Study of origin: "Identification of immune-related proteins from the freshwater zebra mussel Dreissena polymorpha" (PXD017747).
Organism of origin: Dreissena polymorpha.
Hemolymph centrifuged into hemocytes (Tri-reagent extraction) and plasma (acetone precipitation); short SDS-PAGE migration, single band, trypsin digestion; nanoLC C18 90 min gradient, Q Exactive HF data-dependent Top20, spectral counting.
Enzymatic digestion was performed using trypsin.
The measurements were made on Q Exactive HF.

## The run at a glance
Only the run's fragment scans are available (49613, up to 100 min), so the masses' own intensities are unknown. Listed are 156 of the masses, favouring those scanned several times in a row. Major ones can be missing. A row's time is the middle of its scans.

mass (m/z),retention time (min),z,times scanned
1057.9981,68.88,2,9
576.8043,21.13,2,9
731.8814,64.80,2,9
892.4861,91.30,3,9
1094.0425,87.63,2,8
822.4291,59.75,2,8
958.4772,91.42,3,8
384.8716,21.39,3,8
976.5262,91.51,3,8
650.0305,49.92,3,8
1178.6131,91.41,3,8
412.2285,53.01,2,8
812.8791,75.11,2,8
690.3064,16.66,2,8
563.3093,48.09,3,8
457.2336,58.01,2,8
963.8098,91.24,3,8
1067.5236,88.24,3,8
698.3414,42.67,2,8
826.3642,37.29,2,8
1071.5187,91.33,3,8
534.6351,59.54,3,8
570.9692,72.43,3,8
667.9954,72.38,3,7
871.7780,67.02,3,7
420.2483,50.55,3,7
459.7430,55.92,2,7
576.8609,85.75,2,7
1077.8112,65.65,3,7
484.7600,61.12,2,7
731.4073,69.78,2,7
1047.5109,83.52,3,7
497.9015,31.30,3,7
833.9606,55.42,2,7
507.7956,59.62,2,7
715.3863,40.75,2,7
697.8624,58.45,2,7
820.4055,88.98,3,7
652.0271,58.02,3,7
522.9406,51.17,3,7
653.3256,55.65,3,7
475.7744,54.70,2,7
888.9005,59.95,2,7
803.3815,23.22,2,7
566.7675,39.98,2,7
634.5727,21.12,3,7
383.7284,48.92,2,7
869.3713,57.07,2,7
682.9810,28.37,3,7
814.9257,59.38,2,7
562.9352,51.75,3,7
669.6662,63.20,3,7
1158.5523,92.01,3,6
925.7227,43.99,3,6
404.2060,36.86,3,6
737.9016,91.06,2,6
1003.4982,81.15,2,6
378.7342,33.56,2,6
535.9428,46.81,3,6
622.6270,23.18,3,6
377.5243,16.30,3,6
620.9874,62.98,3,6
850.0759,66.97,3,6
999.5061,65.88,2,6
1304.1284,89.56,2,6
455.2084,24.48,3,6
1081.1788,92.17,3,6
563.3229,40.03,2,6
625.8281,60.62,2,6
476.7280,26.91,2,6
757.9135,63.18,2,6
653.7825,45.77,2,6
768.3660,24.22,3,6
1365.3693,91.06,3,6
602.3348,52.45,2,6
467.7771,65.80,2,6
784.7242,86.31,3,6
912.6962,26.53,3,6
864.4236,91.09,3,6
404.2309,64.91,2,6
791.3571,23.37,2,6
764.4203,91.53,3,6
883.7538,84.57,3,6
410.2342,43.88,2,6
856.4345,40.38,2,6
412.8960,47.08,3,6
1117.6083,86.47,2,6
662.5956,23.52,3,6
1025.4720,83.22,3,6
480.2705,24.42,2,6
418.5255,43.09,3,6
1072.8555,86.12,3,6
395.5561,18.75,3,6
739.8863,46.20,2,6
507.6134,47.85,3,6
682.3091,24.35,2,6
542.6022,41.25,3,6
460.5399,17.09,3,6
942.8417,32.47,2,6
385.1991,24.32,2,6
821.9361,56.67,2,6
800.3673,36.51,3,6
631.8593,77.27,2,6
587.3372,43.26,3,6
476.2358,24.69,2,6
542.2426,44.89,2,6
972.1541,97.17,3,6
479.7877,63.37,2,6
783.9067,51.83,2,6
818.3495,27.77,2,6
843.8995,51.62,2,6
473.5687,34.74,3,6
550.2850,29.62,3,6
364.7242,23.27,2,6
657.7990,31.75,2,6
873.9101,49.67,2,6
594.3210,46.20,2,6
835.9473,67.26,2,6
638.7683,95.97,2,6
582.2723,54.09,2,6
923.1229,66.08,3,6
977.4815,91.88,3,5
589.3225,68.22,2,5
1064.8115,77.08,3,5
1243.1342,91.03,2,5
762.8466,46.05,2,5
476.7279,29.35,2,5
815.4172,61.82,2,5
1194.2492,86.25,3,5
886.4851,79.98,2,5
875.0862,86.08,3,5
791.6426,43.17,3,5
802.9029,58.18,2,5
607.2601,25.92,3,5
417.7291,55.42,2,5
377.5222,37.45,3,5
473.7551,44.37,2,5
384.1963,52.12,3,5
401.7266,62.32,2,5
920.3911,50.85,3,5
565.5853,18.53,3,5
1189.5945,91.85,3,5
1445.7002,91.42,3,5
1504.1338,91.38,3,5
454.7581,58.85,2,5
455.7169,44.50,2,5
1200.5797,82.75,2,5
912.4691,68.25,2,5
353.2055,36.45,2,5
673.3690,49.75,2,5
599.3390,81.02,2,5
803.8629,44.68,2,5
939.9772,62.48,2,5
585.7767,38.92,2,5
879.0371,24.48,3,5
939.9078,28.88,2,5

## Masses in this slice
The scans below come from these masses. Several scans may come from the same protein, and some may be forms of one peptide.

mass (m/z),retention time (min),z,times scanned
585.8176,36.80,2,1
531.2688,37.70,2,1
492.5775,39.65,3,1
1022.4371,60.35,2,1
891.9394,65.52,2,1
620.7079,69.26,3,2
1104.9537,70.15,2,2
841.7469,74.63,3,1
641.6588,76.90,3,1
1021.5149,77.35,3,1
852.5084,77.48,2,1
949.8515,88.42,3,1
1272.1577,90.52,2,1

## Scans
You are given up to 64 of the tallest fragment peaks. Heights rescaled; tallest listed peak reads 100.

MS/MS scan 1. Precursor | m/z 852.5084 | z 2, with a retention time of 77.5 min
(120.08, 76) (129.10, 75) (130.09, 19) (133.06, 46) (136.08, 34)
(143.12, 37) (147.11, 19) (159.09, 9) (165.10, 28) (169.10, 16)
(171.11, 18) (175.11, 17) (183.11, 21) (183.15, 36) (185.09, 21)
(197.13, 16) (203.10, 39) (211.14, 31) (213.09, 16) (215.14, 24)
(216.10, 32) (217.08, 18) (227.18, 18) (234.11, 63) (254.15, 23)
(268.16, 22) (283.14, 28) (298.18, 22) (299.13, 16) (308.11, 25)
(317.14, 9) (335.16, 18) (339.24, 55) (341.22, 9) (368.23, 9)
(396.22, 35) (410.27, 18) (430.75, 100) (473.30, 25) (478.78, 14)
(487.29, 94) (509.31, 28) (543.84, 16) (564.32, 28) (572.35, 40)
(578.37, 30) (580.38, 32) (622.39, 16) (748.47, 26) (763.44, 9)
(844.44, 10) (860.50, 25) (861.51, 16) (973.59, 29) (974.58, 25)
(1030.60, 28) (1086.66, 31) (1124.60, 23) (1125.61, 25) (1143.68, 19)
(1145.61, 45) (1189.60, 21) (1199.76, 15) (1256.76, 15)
Candidate: GIPLKAPAPANLILTTN
Confidence in the match: 99%
Close rivals: none
From: Dihydropyrimidine dehydrogenase [NADP(+)] (DPMN_064055, A0A9D4CCY5)
Marked peaks:
133.06 y1
143.12 a2
171.11 b2
216.10 y2-H2O
217.08 y2-NH3
234.11 y2
268.16 b3
283.14 PAN internal
317.14 y3-H2O
335.16 y3
339.24 PLK internal
341.22 NLI internal
368.23 KAPA internal
396.22 PANL internal
410.27 PLKA internal
509.31 PANLI internal
564.32 PAPANL internal
572.35 b12^2
580.38 b6
622.39 PANLIL internal
748.47 b8
1030.60 b11
1143.68 b12
1256.76 b13

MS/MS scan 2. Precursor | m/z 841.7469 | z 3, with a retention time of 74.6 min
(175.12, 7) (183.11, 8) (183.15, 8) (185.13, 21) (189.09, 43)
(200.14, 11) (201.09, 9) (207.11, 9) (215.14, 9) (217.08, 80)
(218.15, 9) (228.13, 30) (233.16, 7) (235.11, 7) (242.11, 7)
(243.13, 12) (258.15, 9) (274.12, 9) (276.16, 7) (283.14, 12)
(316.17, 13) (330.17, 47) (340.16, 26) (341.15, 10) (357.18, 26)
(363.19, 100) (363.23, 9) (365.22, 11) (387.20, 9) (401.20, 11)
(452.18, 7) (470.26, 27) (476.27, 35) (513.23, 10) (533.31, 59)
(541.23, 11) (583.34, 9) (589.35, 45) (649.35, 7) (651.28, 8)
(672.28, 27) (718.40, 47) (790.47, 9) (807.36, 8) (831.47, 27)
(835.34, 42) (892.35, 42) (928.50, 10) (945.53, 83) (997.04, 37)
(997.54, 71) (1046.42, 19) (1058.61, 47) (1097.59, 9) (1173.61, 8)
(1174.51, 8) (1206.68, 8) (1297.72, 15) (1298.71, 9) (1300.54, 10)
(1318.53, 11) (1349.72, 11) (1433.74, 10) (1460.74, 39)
Candidate: GTTSGHMYGPGQGSFLNIELISEK
Confidence in the match: 99%
Close rivals: none
From: Dihydropyrimidine dehydrogenase [NADP(+)] (DPMN_064055, A0A9D4CCY5)
Marked peaks:
189.09 TS internal
200.14 LN-CO internal
207.11 SF-CO internal
215.14 IE-CO internal
217.08 SE internal
228.13 LN internal
235.11 SF internal
242.11 b3-H2O
243.13 IE internal
258.15 y2-H2O
276.16 y2
283.14 PGQ internal
330.17 ISE internal
340.16 GPGQ internal
357.18 NIE internal
363.19 y3
470.26 LNIE internal
476.27 y4
541.23 b6
589.35 y5
672.28 b7
718.40 y6
831.47 y7
835.34 b8
892.35 b9
928.50 y8-NH3
945.53 y8
1046.42 b11
1058.61 y9
1174.51 b12
1300.54 b14-H2O
1318.53 b14
1349.72 y12
1460.74 y13-NH3

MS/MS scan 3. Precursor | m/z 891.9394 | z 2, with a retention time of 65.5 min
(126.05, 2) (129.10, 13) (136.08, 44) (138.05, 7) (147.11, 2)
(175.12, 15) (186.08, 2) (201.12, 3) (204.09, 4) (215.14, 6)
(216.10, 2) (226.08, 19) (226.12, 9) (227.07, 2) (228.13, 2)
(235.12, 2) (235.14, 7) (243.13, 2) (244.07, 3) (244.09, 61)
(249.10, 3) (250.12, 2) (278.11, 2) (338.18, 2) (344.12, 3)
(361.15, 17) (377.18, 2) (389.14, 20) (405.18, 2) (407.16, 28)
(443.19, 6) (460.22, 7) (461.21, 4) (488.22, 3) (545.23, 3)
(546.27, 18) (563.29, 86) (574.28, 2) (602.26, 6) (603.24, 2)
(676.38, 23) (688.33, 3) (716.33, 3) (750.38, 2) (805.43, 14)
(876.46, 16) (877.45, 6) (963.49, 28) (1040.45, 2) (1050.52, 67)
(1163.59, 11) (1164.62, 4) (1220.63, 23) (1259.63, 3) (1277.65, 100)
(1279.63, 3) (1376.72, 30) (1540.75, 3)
Candidate: ENYVGGLSSAEIPQYR
Confidence in the match: 99%
Close rivals: none
From: Dihydropyrimidine dehydrogenase [NADP(+)] (DPMN_064055, A0A9D4CCY5)
Marked peaks:
136.08 immonium Y
175.12 y1
201.12 LS internal
215.14 EI-CO internal
216.10 a2
226.08 b2-H2O
226.12 PQ internal
227.07 b2-NH3
228.13 GGL internal
243.13 EI internal
244.09 b2
250.12 NY-CO internal
278.11 NY internal
338.18 y2
377.18 NYV internal
389.14 b3-H2O
407.16 b3
488.22 b4-H2O
545.23 b5-H2O
546.27 y4-NH3
563.29 y4
602.26 b6-H2O
603.24 b6-NH3
676.38 y5
716.33 b7-NH3
876.46 y7
963.49 y8
1050.52 y9
1220.63 y11
1259.63 y12-H2O
1277.65 y12
1376.72 y13

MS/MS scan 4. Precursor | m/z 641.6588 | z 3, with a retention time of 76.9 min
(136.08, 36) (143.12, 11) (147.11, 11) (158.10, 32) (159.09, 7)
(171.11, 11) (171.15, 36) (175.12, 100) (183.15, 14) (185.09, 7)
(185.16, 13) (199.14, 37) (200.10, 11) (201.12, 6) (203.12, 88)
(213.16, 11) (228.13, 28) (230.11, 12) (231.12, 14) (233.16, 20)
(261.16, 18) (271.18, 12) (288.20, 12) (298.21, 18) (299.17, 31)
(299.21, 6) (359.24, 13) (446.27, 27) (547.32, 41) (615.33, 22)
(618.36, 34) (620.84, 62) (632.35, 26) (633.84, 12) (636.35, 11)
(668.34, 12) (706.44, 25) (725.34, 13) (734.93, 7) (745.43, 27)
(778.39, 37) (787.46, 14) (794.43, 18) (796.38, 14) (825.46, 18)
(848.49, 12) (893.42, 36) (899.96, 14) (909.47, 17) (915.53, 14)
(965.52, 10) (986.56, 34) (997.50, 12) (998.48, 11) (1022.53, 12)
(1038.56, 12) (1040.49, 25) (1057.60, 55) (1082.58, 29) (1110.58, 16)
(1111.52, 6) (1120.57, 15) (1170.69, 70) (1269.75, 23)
Candidate: VVVLGAGDTAFDC(+57.02)ATSALR
Confidence in the match: 99%
Close rivals: none
From: Dihydropyrimidine dehydrogenase [NADP(+)] (DPMN_064055, A0A9D4CCY5)
Marked peaks:
171.15 a2
175.12 y1
199.14 b2
271.18 y2-NH3
288.20 y2
298.21 b3
299.17 LGAG internal
359.24 y3
446.27 y4
547.32 y5
618.36 y6
778.39 y7
893.42 y8
1040.49 y9
1111.52 y10

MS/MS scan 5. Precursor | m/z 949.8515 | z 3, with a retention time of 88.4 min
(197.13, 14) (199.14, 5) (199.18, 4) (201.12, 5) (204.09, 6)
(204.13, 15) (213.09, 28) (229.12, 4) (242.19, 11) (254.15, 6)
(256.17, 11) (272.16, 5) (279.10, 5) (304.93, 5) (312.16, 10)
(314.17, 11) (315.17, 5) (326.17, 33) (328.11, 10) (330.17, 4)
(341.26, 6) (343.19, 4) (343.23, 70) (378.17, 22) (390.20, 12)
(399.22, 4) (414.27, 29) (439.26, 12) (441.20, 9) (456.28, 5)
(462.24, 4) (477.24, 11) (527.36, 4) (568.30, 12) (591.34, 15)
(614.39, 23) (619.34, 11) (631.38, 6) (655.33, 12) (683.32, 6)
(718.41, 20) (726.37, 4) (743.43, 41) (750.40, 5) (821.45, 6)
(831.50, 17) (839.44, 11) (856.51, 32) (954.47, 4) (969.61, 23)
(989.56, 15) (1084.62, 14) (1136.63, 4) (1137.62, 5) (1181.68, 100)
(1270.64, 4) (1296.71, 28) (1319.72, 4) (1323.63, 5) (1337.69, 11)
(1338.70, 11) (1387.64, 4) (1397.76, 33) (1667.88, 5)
Candidate: LKVDYVISAFGSGLTDPDLIESLAPVK
Confidence in the match: 99%
Close rivals: none
From: Dihydropyrimidine dehydrogenase [NADP(+)] (DPMN_064055, A0A9D4CCY5)
Marked peaks:
197.13 PV internal
201.12 IS internal
213.09 DP internal
229.12 DL internal
242.19 b2
254.15 ISA-H2O internal
272.16 ISA internal
279.10 DY internal
312.16 LTD-H2O internal
315.17 GSGL internal
326.17 PDL internal
328.11 DPD internal
330.17 LTD internal
341.26 b3
343.23 y3
378.17 VDY internal
414.27 y4
439.26 b4-NH3
441.20 DPDL internal
456.28 b4
477.24 VDYV internal
527.36 y5
568.30 PDLIE internal
591.34 y11^2
614.39 y6
619.34 b5
655.33 PDLIES internal
718.41 b6
743.43 y7
831.50 b7
856.51 y8
969.61 y9
989.56 b9
1084.62 y10
1136.63 b10
1181.68 y11
1296.71 y12
1319.72 b13-H2O
1337.69 b13
1338.70 b13 isotope
1397.76 y13

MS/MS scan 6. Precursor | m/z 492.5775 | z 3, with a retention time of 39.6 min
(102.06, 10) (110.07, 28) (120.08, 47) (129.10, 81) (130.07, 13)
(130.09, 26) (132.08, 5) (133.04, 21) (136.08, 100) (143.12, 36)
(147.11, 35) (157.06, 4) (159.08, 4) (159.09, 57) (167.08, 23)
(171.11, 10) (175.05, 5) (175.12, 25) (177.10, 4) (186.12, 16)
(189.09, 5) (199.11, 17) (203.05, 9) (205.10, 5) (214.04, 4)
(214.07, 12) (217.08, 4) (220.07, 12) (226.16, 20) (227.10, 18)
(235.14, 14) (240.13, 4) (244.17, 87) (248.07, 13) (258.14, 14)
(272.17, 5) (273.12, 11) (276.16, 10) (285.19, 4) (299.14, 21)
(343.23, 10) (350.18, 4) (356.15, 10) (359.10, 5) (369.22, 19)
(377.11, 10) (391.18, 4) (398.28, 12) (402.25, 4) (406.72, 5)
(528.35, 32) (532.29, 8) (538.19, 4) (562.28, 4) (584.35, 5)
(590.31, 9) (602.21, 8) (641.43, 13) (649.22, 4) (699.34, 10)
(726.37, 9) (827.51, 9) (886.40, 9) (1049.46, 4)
Candidate: C(+57.02)SESGQWIGKVPK
Confidence in the match: 90%
Close rivals: none
From: Sushi, von Willebrand factor type A, EGF and pentraxin domain-containing protein 1 (DPMN_082738, A0A9D3Y9T2)
Marked peaks:
102.06 immonium E
129.10 y1-H2O
130.09 y1-NH3
133.04 a1
147.11 y1
159.09 immonium W
220.07 a2
226.16 y2-H2O
244.17 y2
248.07 b2
273.12 SGQ internal
285.19 GKV internal
343.23 y3
359.10 b3-H2O
377.11 b3
398.28 IGKV internal
528.35 y5
641.43 y6
649.22 b6
827.51 y7

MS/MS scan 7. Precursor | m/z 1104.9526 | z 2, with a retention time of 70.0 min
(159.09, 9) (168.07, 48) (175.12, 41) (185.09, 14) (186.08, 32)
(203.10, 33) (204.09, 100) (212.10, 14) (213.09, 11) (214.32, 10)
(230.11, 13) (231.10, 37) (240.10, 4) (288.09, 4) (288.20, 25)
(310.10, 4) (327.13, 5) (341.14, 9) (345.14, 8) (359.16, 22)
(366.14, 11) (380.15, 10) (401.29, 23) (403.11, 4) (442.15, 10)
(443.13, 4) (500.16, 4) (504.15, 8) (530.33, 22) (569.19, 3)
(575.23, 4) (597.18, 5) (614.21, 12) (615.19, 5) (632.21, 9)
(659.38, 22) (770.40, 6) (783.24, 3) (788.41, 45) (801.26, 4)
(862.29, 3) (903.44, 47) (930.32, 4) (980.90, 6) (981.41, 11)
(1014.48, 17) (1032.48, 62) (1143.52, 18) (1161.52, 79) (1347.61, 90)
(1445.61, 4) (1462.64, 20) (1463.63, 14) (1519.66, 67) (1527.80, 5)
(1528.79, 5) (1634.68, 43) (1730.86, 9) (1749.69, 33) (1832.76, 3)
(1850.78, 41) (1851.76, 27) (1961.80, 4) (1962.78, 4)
Candidate: TEQTDDGDWEEDEEEIIR
Confidence in the match: 99%
Close rivals: none
From: Dihydropyrimidine dehydrogenase [NADP(+)] (DPMN_064055, A0A9D4CCY5)
Marked peaks:
159.09 immonium W
175.12 y1
203.10 a2
212.10 QT-H2O internal
213.09 b2-H2O
230.11 QT internal
231.10 b2
288.20 y2
327.13 QTD-H2O internal
341.14 b3-H2O
345.14 QTD internal
359.16 b3
401.29 y3
403.11 DDGD internal
530.33 y4
575.23 b5
659.38 y5
770.40 y6-H2O
788.41 y6
903.44 y7
980.90 y16-H2O^2
981.41 y16-H2O^2 isotope
1032.48 y8
1143.52 y9-H2O
1161.52 y9
1347.61 y10
1445.61 y11-NH3
1462.64 y11
1519.66 y12
1634.68 y13
1749.69 y14
1832.76 y15-H2O
1961.80 y16-NH3

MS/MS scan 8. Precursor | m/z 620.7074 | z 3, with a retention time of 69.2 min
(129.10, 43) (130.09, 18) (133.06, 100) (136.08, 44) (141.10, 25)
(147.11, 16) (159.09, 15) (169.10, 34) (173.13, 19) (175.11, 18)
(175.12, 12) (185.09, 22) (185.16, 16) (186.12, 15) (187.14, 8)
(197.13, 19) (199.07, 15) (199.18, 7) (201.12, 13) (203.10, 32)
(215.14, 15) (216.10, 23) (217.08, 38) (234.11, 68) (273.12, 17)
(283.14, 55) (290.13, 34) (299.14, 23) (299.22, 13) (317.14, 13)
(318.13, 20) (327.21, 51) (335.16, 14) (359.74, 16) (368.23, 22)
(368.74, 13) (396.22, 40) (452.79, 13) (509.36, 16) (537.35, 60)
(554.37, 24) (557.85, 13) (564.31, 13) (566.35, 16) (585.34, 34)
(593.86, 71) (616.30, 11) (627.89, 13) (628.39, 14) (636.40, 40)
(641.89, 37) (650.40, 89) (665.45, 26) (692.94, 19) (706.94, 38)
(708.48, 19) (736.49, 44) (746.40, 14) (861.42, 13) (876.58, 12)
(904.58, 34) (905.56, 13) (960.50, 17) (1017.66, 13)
Relative to scan 1, the neutral mass is about 156.10 Da heavier. The peaks in common include that scan's y1, y2 and y3. Moved by the same mass, divided by the ion's charge: that scan's b2 to 327.21 (b3 here), b6 to 736.49 (b7 here), b8 to 904.58 (b9 here), b12^2 to 650.40 (b13^2 here).
Candidate: RGIPLKAPAPANLILTTN
Confidence in the match: 99%
Close rivals: none
From: Dihydropyrimidine dehydrogenase [NADP(+)] (DPMN_064055, A0A9D4CCY5)
Marked peaks:
133.06 y1
141.10 AP-CO internal
169.10 AP internal
175.11 TT-CO internal
185.09 TT-H2O internal
187.14 LT-CO internal
197.13 LT-H2O internal
203.10 TT internal
215.14 LT internal
216.10 y2-H2O
217.08 y2-NH3
234.11 y2
283.14 PAN internal
299.22 a3
317.14 y3-H2O
318.13 y3-NH3
327.21 b3
335.16 y3
359.74 b7-H2O^2
368.23 KAPA internal
368.74 b7^2
396.22 PANL internal
452.79 b9^2
509.36 a5
537.35 b5
564.31 PAPANL internal
585.34 b12-NH3^2
593.86 b12^2
641.89 b13-NH3^2
650.40 b13^2
665.45 b6
706.94 b14^2
736.49 b7
876.58 a9
904.58 b9

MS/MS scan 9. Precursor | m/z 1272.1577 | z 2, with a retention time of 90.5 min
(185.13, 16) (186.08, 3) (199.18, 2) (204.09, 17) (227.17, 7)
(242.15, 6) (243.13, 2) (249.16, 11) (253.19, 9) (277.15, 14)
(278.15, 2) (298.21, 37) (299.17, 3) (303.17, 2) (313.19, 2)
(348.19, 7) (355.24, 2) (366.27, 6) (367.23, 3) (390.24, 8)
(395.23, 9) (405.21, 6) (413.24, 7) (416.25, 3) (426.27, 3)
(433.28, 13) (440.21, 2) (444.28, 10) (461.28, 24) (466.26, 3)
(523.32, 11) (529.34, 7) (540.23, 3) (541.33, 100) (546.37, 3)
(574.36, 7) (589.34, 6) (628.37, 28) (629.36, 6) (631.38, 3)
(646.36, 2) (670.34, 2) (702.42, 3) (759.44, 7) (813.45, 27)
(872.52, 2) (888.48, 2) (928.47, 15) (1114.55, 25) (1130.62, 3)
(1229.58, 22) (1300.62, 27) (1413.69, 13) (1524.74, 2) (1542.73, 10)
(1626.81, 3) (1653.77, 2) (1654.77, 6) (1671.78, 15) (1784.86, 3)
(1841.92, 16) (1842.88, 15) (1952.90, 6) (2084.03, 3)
Candidate: ALLYIQGLEELADWDGQSPPTVK
Confidence in the match: 99%
Close rivals: none
From: Dihydropyrimidine dehydrogenase [NADP(+)] (DPMN_064055, A0A9D4CCY5)
Marked peaks:
185.13 b2
199.18 LL-CO internal
227.17 LL internal
242.15 IQ internal
243.13 LE internal
249.16 LY-CO internal
277.15 LY internal
298.21 b3
299.17 IQG internal
390.24 LLY internal
395.23 PPTV internal
405.21 YIQ internal
426.27 y4-H2O
433.28 a4
444.28 y4
461.28 b4
523.32 y5-H2O
541.33 y5
546.37 a5
574.36 b5
628.37 y6
702.42 b6
759.44 b7
813.45 y8
872.52 b8
928.47 y9
1114.55 y10
1130.62 b10
1229.58 y11
1300.62 y12
1413.69 y13
1524.74 y14-H2O
1542.73 y14
1653.77 y15-H2O
1654.77 y15-NH3
1671.78 y15
1784.86 y16
1952.90 y18-NH3

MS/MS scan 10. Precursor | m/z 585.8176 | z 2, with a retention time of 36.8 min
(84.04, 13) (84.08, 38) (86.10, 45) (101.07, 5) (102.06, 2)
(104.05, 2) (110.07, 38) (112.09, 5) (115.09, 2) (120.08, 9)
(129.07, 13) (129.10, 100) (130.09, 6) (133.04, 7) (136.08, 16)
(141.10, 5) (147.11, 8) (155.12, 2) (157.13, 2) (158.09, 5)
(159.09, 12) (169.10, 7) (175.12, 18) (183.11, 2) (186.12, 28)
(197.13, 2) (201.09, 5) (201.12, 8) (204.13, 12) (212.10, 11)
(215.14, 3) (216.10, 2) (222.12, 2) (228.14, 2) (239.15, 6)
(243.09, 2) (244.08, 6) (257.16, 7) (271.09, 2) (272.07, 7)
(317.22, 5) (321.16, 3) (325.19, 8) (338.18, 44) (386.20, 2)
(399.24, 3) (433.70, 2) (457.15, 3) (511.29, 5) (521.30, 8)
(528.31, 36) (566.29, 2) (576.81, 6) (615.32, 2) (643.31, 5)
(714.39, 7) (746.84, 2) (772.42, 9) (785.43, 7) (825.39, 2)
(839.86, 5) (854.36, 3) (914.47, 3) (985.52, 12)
Candidate: GKAEAWPNIGK
Confidence in the match: 99%
Close rivals: none
From: Dihydropyrimidine dehydrogenase [NADP(+)] (DPMN_064055, A0A9D4CCY5)
Marked peaks:
84.04 immonium E-H2O
84.08 immonium K-NH3
86.10 immonium L/I
102.06 immonium E
129.10 y1-H2O
130.09 y1-NH3
147.11 y1
159.09 immonium W
169.10 b2-NH3
186.12 b2
204.13 y2
239.15 b3-H2O
257.16 b3
317.22 y3
325.19 PNI internal
386.20 b4
511.29 y5-NH3
528.31 y5
576.81 p-H2O^2
615.32 a6
643.31 b6
714.39 y6
785.43 y7
914.47 y8
985.52 y9

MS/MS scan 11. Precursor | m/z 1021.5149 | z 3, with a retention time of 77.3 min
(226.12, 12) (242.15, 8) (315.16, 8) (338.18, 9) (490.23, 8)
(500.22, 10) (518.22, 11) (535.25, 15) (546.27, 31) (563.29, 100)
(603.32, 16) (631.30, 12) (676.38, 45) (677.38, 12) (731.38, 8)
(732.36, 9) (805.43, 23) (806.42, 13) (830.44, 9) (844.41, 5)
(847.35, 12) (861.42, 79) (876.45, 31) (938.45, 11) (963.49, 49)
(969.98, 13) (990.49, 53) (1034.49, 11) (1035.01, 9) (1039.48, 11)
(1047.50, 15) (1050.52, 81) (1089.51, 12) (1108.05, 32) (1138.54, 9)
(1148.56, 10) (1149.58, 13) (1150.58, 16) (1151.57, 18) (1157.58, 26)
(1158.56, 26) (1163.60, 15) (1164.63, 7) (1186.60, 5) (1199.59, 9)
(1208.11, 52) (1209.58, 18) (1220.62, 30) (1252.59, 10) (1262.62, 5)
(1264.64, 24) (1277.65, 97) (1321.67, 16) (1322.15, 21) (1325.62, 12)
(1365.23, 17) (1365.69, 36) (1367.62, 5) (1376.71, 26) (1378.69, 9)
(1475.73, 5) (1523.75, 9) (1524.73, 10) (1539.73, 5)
Against scan 3, the neutral mass is about 1279.66 Da heavier. Recurring here: scan 3's y4, y5, y7, y8, y9, y11, y12 and y13. Shifted by that mass: that scan's b2 to 1523.75 (b13 here).
Candidate: LGYSNLTVFERENYVGGLSSAEIPQYR
Confidence in the match: 99%
Close rivals: none
From: Dihydropyrimidine dehydrogenase [NADP(+)] (DPMN_064055, A0A9D4CCY5)
Marked peaks:
226.12 PQ internal
315.16 SNL internal
338.18 y2
518.22 b5-NH3
535.25 b5
546.27 y4-NH3
563.29 y4
631.30 b6-NH3
676.38 y5
731.38 b7-H2O
732.36 b7-NH3
805.43 y6
830.44 b8-H2O
876.45 y7
963.49 y8
969.98 y17^2
1034.49 y18^2
1050.52 y9
1108.05 y19^2
1148.56 y20-H2O^2
1157.58 y20^2
1163.60 y10
1199.59 y21-NH3^2
1208.11 y21^2
1220.62 y11
1264.64 y22^2
1277.65 y12
1321.67 y23^2
1376.71 y13
1523.75 b13

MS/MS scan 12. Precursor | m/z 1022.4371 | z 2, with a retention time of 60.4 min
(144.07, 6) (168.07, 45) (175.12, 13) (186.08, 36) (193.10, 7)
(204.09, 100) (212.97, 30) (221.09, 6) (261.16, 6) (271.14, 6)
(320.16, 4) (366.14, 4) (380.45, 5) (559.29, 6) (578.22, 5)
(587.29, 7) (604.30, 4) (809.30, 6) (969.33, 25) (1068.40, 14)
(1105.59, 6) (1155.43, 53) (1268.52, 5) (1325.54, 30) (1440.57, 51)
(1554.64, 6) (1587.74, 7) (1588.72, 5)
Candidate: none found

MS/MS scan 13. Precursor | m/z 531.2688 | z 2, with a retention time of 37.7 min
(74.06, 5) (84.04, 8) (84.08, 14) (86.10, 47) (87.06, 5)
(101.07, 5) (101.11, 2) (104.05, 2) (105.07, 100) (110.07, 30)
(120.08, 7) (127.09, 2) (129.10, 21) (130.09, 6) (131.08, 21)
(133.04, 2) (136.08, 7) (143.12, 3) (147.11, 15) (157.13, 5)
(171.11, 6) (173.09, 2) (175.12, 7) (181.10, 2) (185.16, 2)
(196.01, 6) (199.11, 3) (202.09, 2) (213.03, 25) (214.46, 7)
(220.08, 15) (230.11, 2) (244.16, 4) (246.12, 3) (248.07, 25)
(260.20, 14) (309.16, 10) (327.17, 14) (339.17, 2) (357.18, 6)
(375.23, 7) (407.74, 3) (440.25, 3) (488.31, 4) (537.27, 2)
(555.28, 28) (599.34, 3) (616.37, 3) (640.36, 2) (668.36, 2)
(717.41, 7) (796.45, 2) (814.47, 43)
Candidate: SC(+57.02)PTQLDIK
Confidence in the match: 99%
Close rivals: none
From: Dihydropyrimidine dehydrogenase [NADP(+)] (DPMN_064055, A0A9D4CCY5)
Marked peaks:
74.06 immonium T
84.04 immonium Q-NH3
84.08 immonium K-NH3
86.10 immonium L/I
101.07 immonium Q
101.11 immonium K
129.10 y1-H2O
130.09 y1-NH3
133.04 immonium C(cam)
147.11 y1
220.08 a2
248.07 b2
260.20 y2
309.16 PTQ-H2O internal
327.17 PTQ internal
357.18 QLD internal
375.23 y3
407.74 y7^2
440.25 PTQL internal
488.31 y4
555.28 PTQLD internal
599.34 y5-NH3
616.37 y5
668.36 PTQLDI internal
717.41 y6
796.45 y7-H2O
814.47 y7

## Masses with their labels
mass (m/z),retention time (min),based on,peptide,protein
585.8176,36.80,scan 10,GKAEAWPNIGK,Dihydropyrimidine dehydrogenase [NADP(+)] (A0A9D4CCY5)
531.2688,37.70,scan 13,SC(+57.02)PTQLDIK,Dihydropyrimidine dehydrogenase [NADP(+)] (A0A9D4CCY5)
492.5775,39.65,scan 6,C(+57.02)SESGQWIGKVPK,"Sushi, von Willebrand factor type A, EGF and pentraxin domain-containing protein 1 (A0A9D3Y9T2)"
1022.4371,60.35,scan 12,unassigned,-
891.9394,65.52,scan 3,ENYVGGLSSAEIPQYR,Dihydropyrimidine dehydrogenase [NADP(+)] (A0A9D4CCY5)
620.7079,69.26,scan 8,RGIPLKAPAPANLILTTN,Dihydropyrimidine dehydrogenase [NADP(+)] (A0A9D4CCY5)
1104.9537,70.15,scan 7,TEQTDDGDWEEDEEEIIR,Dihydropyrimidine dehydrogenase [NADP(+)] (A0A9D4CCY5)
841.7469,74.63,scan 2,GTTSGHMYGPGQGSFLNIELISEK,Dihydropyrimidine dehydrogenase [NADP(+)] (A0A9D4CCY5)
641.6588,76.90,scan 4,VVVLGAGDTAFDC(+57.02)ATSALR,Dihydropyrimidine dehydrogenase [NADP(+)] (A0A9D4CCY5)
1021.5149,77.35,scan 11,LGYSNLTVFERENYVGGLSSAEIPQYR,Dihydropyrimidine dehydrogenase [NADP(+)] (A0A9D4CCY5)
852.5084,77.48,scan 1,GIPLKAPAPANLILTTN,Dihydropyrimidine dehydrogenase [NADP(+)] (A0A9D4CCY5)
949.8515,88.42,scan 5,LKVDYVISAFGSGLTDPDLIESLAPVK,Dihydropyrimidine dehydrogenase [NADP(+)] (A0A9D4CCY5)
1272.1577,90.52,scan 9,ALLYIQGLEELADWDGQSPPTVK,Dihydropyrimidine dehydrogenase [NADP(+)] (A0A9D4CCY5)

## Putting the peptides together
- Scans 1, 2, 3, 4, 5, 7, 8, 9, 10, 11 and 13: 11 peptides of Dihydropyrimidine dehydrogenase [NADP(+)] (DPMN_064055, A0A9D4CCY5). These scans cover residues 90-98, 209-235, 335-353, 411-455, 593-616, 746-756, 836-858 and 1016-1033 of its 1033 residues.